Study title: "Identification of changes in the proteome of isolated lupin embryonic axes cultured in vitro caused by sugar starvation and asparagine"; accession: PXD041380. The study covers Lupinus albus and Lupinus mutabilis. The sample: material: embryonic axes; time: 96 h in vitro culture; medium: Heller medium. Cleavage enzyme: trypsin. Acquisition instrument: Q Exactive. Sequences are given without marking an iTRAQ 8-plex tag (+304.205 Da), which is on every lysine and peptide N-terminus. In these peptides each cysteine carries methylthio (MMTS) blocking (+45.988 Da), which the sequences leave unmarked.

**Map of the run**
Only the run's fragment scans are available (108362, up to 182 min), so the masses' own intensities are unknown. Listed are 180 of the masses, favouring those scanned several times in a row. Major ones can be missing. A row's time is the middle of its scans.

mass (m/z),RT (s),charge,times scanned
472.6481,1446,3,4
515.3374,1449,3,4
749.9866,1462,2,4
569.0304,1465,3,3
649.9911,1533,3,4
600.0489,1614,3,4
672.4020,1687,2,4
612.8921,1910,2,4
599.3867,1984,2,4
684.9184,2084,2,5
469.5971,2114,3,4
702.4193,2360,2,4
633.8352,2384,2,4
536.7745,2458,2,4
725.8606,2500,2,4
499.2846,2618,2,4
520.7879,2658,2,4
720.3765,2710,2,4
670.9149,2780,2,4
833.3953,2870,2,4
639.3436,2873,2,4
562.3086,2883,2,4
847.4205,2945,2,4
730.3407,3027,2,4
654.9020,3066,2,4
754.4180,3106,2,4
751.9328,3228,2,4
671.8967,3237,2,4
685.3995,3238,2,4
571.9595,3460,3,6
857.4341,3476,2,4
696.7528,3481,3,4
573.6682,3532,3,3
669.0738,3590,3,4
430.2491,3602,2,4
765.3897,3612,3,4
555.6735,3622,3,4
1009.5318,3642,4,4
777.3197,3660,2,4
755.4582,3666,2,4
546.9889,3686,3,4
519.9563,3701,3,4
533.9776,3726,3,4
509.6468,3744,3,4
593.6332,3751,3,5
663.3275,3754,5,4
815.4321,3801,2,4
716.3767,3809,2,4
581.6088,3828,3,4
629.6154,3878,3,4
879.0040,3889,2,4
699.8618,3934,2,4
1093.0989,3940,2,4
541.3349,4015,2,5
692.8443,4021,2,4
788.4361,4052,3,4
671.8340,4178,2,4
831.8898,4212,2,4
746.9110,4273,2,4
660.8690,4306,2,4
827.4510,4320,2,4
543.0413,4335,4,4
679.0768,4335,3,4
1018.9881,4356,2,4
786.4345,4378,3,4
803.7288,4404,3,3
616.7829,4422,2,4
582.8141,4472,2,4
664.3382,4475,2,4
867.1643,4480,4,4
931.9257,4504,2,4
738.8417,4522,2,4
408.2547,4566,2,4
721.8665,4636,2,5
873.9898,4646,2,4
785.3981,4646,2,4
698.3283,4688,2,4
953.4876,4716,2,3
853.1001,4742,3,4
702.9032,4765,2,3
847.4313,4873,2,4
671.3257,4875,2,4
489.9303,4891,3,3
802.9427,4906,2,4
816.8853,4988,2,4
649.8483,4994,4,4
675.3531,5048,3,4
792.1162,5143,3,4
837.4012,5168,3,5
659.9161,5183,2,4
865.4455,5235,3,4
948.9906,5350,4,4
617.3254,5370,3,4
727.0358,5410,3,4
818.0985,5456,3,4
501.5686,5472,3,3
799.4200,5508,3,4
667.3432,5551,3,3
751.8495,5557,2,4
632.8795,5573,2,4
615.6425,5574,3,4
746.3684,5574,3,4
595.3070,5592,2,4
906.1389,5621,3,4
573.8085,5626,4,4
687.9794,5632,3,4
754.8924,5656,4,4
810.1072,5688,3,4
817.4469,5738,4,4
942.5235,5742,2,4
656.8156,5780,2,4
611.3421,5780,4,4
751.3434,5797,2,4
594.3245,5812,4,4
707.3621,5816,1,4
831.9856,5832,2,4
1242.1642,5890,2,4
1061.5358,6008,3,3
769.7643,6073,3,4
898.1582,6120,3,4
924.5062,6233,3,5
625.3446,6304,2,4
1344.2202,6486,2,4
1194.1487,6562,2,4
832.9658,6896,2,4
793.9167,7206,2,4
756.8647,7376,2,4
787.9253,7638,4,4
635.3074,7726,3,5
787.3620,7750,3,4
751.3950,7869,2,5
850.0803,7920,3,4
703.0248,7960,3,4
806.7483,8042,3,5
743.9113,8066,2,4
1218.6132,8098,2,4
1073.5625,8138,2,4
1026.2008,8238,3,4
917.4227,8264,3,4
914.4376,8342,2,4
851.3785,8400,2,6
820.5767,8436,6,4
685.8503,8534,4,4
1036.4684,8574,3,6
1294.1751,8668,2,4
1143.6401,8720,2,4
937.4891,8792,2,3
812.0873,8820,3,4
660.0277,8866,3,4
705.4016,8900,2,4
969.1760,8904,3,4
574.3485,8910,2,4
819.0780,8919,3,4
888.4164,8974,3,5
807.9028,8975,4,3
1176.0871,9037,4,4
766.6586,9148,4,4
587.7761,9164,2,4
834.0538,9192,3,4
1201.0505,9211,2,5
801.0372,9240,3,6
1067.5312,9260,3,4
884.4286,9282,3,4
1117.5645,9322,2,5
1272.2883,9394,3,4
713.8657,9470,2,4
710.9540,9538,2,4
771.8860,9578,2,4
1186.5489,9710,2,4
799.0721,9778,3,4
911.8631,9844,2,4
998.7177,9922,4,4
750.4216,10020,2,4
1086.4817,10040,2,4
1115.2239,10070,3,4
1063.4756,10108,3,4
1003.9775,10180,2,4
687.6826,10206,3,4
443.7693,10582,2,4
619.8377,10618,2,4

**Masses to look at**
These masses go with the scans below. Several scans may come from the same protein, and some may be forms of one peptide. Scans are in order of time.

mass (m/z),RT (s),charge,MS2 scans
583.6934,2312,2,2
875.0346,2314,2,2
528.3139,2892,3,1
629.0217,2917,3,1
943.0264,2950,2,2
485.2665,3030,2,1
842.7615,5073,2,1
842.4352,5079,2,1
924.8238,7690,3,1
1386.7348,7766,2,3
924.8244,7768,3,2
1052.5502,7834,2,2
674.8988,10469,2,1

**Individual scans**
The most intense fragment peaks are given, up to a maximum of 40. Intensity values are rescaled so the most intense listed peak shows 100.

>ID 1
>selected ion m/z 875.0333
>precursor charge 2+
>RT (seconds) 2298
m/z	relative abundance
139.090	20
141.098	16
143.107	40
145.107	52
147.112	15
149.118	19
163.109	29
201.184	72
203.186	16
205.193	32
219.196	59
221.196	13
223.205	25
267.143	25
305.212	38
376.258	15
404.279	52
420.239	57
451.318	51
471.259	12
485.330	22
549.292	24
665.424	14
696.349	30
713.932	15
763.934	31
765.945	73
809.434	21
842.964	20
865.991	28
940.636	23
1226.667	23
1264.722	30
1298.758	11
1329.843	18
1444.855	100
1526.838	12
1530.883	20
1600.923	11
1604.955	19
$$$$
Fragment assignments: whole tag (305.21), b1 (420.24), y1 (451.32), y6 2+ (665.42), b3 (696.35), b4 (809.43), y3 (940.64), b6 (1298.76), y6 (1329.84)
Candidate peptides:
  DEFIGKK - near certain

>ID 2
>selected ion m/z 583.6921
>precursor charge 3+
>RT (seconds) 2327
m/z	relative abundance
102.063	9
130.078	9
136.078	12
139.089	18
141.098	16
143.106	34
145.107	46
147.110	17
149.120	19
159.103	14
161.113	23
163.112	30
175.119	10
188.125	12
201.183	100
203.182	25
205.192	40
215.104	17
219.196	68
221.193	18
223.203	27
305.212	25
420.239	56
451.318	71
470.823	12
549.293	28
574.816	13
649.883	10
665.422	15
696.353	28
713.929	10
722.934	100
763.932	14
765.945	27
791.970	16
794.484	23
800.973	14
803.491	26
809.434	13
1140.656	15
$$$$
The same neutral mass as scan 1, at another charge and at about the same time. Shared peaks include that scan's b1, b3, b4, y1 and y6 2+.
Fragment assignments: whole tag (305.21), b1 (420.24), y1 (451.32), y3 2+ (470.82), b6 2+ (649.88), y6 2+ (665.42), b3 (696.35), b4 (809.43)
Candidate peptides:
  DEFIGKK - near certain

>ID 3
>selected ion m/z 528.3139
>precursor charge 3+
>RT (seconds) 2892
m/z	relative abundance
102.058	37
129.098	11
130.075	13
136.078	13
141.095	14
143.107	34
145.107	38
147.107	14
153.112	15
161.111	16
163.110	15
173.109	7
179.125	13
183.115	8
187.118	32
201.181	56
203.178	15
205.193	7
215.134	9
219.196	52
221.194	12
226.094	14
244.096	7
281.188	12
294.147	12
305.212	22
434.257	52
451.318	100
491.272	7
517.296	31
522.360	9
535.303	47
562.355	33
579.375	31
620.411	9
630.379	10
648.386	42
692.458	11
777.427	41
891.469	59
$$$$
Fragment assignments: whole tag (305.21), b1 (434.26), y1 (451.32), b2-H2O (517.30), b2 (535.30), y2-NH3 (562.36), y2 (579.38), b3-H2O (630.38), b3 (648.39), y3 (692.46), b4 (777.43), b5 (891.47)
Candidate peptides:
  ETLQ(+0.98)NLQK - very likely
  ETLQN(+0.98)LQK - long shot
Same sequence; the site is what is uncertain.

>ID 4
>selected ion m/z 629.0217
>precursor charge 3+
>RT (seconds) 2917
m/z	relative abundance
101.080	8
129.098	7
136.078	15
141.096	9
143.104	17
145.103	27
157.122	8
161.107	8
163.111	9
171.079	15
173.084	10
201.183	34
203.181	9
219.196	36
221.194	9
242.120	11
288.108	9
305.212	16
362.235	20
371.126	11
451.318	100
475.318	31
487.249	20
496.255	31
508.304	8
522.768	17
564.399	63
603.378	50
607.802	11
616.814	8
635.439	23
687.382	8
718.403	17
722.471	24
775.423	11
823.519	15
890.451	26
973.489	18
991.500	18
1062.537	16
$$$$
Fragment assignments: whole tag (305.21), b1 (362.24), y1 (451.32), b2 (475.32), y2 (564.40), b3 (603.38), y3 (635.44), b4 (718.40), y4 (722.47), b5 (775.42), y5 (823.52), b6 (890.45), b7-H2O (973.49), b7 (991.50), b8 (1062.54)
Candidate peptides:
  GLQN(+0.98)GDTATSAIK - near certain

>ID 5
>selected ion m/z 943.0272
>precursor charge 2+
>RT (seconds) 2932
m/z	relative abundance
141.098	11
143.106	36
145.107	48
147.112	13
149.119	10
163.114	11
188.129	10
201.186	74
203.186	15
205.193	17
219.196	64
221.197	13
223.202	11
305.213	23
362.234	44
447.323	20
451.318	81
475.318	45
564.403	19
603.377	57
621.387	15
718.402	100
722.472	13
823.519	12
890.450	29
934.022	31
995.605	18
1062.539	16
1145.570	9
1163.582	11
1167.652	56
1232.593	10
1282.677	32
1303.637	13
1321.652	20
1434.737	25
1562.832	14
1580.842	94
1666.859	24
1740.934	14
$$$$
The same neutral mass as scan 4, in a different charge state and at about the same time. Shared peaks include scan 4's b3, b4, b6, b8, y1, y2, y4 and y5.
Fragment assignments: whole tag (305.21), b1 (362.23), a2 (447.32), y1 (451.32), b2 (475.32), y2 (564.40), b3 (603.38), b4 (718.40), y4 (722.47), y5 (823.52), b6 (890.45), prec-H2O 2+ (934.02), y7 (995.61), b8 (1062.54), b9-H2O (1145.57), b9 (1163.58), y9 (1167.65), y10 (1282.68), b11-H2O (1303.64), b11 (1321.65), b12 (1434.74)
Candidate peptides:
  GLQN(+0.98)GDTATSAIK - near certain

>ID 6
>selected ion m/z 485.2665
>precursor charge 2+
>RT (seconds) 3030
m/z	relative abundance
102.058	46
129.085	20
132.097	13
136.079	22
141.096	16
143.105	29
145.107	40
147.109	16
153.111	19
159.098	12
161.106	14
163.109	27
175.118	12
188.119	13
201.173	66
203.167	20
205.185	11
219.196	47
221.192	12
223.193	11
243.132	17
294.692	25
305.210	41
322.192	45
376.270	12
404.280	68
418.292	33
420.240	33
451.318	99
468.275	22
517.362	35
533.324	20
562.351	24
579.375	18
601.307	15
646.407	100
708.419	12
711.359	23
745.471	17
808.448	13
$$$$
Fragment assignments: none
Candidate peptides: no reliable match

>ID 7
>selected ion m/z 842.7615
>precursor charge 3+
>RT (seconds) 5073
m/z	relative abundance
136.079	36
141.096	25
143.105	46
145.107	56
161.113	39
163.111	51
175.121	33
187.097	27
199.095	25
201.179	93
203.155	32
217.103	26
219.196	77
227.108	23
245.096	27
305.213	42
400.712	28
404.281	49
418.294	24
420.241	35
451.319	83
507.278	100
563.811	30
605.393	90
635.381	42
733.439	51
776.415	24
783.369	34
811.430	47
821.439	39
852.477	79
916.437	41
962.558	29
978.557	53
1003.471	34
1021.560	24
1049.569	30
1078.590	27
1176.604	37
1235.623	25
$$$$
Fragment assignments: whole tag (305.21), b1 (420.24), y1 (451.32), b5 (776.42), y7-CH4SO (1078.59), b9 (1176.60)
Candidate peptides:
  DGAIDATLDHAN(+0.98)GWM(+15.99)VSK - long shot

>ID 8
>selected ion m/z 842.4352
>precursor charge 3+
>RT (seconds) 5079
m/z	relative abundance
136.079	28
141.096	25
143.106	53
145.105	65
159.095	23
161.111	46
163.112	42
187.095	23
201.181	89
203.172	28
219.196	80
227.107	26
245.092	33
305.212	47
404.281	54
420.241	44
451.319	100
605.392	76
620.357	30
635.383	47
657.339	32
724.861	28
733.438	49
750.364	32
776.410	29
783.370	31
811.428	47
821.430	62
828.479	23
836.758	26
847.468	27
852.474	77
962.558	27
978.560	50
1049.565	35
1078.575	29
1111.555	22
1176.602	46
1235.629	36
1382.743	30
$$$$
Fragment assignments: imm. W (159.10), whole tag (305.21), b1 (420.24), y1 (451.32), b10 2+ (657.34), b5 (776.41), prec-NH3 3+ (836.76), b9 (1176.60)
Candidate peptides:
  DGAIDATLDHANGWM(+15.99)VSK - toss-up

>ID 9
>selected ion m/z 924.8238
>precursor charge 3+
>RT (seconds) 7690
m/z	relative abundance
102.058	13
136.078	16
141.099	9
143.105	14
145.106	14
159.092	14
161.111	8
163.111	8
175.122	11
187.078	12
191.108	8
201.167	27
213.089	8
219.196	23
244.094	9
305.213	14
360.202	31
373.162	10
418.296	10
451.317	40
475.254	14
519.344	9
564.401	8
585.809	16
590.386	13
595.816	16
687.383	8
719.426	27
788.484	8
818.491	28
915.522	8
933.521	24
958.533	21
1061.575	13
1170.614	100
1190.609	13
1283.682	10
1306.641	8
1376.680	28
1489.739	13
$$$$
Fragment assignments: y1 (175.12), internal-PD (213.09), internal-DQ (244.09), whole tag (305.21), y3 (360.20), b2 (519.34), y11 2+ (585.81), b3 (590.39), y6 (687.38), b4 (719.43), b5 (818.49), b6-H2O (915.52), b6 (933.52), y9 (958.53), b7 (1061.58), y11 (1170.61), b8 (1190.61), y12 (1283.68), b10 (1376.68)
Candidate peptides:
  TLAEVDQEGELLPDGTLLVDGQR - near certain

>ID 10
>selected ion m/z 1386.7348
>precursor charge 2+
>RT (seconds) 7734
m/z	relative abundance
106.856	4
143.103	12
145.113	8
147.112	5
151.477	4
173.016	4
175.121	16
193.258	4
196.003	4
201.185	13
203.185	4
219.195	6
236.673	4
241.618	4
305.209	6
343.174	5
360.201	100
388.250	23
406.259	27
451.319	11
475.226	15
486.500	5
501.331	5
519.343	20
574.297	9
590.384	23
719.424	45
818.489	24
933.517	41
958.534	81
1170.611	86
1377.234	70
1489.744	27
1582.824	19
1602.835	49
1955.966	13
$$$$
The same neutral mass as scan 9, at another charge. Recurring here: scan 9's b3, b4, b5, b6, y1, y3, y9 and y11.
Fragment assignments: y1 (175.12), y3-NH3 (343.17), y3 (360.20), b1 (406.26), y4 (475.23), b2-H2O (501.33), b2 (519.34), y5 (574.30), b3 (590.38), b4 (719.42), b5 (818.49), b6 (933.52), y9 (958.53), y11 (1170.61), b11 (1489.74), y15 (1582.82), b12 (1602.84), b16-NH3 (1955.97)
Candidate peptides:
  TLAEVDQEGELLPDGTLLVDGQR - near certain

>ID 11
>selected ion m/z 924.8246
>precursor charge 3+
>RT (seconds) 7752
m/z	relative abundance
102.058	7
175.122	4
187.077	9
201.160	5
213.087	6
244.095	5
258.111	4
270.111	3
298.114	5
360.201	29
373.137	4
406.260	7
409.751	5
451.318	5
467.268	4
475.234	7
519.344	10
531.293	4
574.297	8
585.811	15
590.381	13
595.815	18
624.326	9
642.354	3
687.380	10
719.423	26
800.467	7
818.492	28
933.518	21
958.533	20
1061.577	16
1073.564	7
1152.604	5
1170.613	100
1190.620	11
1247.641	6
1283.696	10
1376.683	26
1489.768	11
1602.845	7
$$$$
Same precursor as scan 9. Recurring here: that scan's b10, y1, y3, y6, y9, y11, y11 2+ and y12.
Fragment assignments: y1 (175.12), internal-PD (213.09), internal-DQ (244.10), internal-QE (258.11), internal-PDG (270.11), y3 (360.20), internal-DQE (373.14), b1 (406.26), b2 (519.34), y5 (574.30), y11 2+ (585.81), b3 (590.38), y12 2+ (642.35), y6 (687.38), b4 (719.42), y7 (800.47), b5 (818.49), b6 (933.52), y9 (958.53), b7 (1061.58), y10 (1073.56), y11-H2O (1152.60), y11 (1170.61), b8 (1190.62), b9 (1247.64), y12 (1283.70), b10 (1376.68), b11 (1489.77), b12 (1602.85)
Candidate peptides:
  TLAEVDQEGELLPDGTLLVDGQR - near certain

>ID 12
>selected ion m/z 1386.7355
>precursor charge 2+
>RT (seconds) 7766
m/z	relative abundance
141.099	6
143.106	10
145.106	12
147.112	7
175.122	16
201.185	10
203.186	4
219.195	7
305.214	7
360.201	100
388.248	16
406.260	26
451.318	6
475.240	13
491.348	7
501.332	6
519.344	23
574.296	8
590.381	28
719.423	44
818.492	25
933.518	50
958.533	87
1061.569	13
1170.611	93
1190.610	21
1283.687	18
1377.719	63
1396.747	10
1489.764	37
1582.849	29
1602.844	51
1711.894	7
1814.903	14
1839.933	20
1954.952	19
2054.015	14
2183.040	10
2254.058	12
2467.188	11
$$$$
Same precursor as scan 10. The peaks in common include scan 10's b11, b12, y1, y3, y5, y9, y11 and y15.
Fragment assignments: y1 (175.12), whole tag (305.21), y3 (360.20), b1 (406.26), a2 (491.35), b2-H2O (501.33), b2 (519.34), y5 (574.30), b3 (590.38), b4 (719.42), b5 (818.49), b6 (933.52), y9 (958.53), b7 (1061.57), y11 (1170.61), b8 (1190.61), y12 (1283.69), prec-H2O 2+ (1377.72), b11 (1489.76), y15 (1582.85), b12 (1602.84), y16 (1711.89), b14 (1814.90), y17 (1839.93), y18 (1954.95), y19 (2054.02), y20 (2183.04)
Candidate peptides:
  TLAEVDQEGELLPDGTLLVDGQR - near certain

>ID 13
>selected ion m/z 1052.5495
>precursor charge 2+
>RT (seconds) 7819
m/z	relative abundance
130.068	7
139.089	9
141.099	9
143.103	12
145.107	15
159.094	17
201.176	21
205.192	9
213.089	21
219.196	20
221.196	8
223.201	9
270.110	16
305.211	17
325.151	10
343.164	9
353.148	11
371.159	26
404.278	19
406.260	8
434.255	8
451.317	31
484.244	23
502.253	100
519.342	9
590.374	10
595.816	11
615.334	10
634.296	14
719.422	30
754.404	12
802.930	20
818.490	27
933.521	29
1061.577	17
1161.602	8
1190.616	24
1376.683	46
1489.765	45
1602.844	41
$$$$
Compared with scan 9, this peptide measures about 668.37 Da lighter. The peaks in common include that scan's b2, b3, b4, b5, b6, b7, b8 and b10. Shifted by that mass: scan 9's y11 to 502.25 (y5 here).
Fragment assignments: internal-PDG (270.11), whole tag (305.21), b1 (406.26), y5-H2O (484.24), y5 (502.25), b2 (519.34), b3 (590.37), y6 (615.33), b4 (719.42), b5 (818.49), b6 (933.52), b7 (1061.58), b8 (1190.62), b10 (1376.68), b11 (1489.77), b12 (1602.84)
Candidate peptides:
  TLAEVDQEGELLPDGTL - near certain

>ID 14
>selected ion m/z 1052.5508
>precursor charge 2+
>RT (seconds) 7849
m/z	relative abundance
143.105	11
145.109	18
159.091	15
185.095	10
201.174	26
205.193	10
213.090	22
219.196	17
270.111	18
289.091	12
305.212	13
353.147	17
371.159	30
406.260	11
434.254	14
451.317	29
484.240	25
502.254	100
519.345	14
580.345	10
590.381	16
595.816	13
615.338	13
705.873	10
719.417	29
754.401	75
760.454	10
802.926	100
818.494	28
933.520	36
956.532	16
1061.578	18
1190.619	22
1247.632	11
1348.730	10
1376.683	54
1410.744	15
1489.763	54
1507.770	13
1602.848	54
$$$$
Same precursor as scan 13. Recurring here: scan 13's b6, b7, b8, b10, b11, b12, y5 and y6.
Fragment assignments: internal-PDG (270.11), whole tag (305.21), internal-PDGT (371.16), b1 (406.26), y5-H2O (484.24), y5 (502.25), b2 (519.35), b3 (590.38), y6 (615.34), b4 (719.42), b5 (818.49), b6 (933.52), b7 (1061.58), b8 (1190.62), b9 (1247.63), b10 (1376.68), b11 (1489.76), b12 (1602.85)
Candidate peptides:
  TLAEVDQEGELLPDGTL - near certain

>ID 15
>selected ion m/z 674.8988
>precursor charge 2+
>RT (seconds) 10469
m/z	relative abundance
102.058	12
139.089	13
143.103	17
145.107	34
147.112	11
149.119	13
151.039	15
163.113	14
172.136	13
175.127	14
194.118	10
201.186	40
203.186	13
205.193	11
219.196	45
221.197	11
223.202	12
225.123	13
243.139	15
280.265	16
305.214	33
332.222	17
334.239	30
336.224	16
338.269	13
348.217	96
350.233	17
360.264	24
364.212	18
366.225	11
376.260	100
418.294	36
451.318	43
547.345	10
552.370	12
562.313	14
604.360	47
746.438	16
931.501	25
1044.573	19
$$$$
Fragment assignments: none
Candidate peptides: no reliable match

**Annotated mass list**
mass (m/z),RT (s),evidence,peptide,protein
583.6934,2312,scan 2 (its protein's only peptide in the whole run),DEFIGKK,Putative triose-phosphate isomerase (A0A6A4NTA5) (rests on one peptide)
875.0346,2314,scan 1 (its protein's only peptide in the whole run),DEFIGKK,Putative triose-phosphate isomerase (A0A6A4NTA5) (rests on one peptide)
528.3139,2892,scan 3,ETLQ(+0.98)NLQK (site uncertain),Glutathione synthetase (A0A6A4P4V6)
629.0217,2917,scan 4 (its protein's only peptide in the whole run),GLQN(+0.98)GDTATSAIK,glutamate synthase (ferredoxin) (A0A6A4NGP7) (rests on one peptide)
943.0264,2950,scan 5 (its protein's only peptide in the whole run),GLQN(+0.98)GDTATSAIK,glutamate synthase (ferredoxin) (A0A6A4NGP7) (rests on one peptide)
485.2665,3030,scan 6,unknown,-
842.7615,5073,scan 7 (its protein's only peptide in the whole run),DGAIDATLDHAN(+0.98)GWM(+15.99)VSK (only a guess),"Putative proteasome component (PCI) domain, 26S proteasome regulatory subunit (A0A6A4NKP3), if the peptide is right (rests on one peptide)"
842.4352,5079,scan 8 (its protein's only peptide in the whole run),DGAIDATLDHANGWM(+15.99)VSK (uncertain),"Putative proteasome component (PCI) domain, 26S proteasome regulatory subunit (A0A6A4NKP3), if the peptide is right (rests on one peptide)"
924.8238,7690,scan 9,TLAEVDQEGELLPDGTLLVDGQR,Glutathione synthetase (A0A6A4P4V6)
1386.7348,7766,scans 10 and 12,TLAEVDQEGELLPDGTLLVDGQR,Glutathione synthetase (A0A6A4P4V6)
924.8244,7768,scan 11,TLAEVDQEGELLPDGTLLVDGQR,Glutathione synthetase (A0A6A4P4V6)
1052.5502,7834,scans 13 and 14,TLAEVDQEGELLPDGTL,Glutathione synthetase (A0A6A4P4V6)
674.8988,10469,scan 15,unknown,-

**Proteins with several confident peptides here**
- Scans 3, 9, 10, 11, 12, 13 and 14: 3 peptides of Glutathione synthetase (Lalb_Chr18g0045501, A0A6A4P4V6, Lupinus albus). These scans cover residues 358-380 and 497-504 of its 591 residues.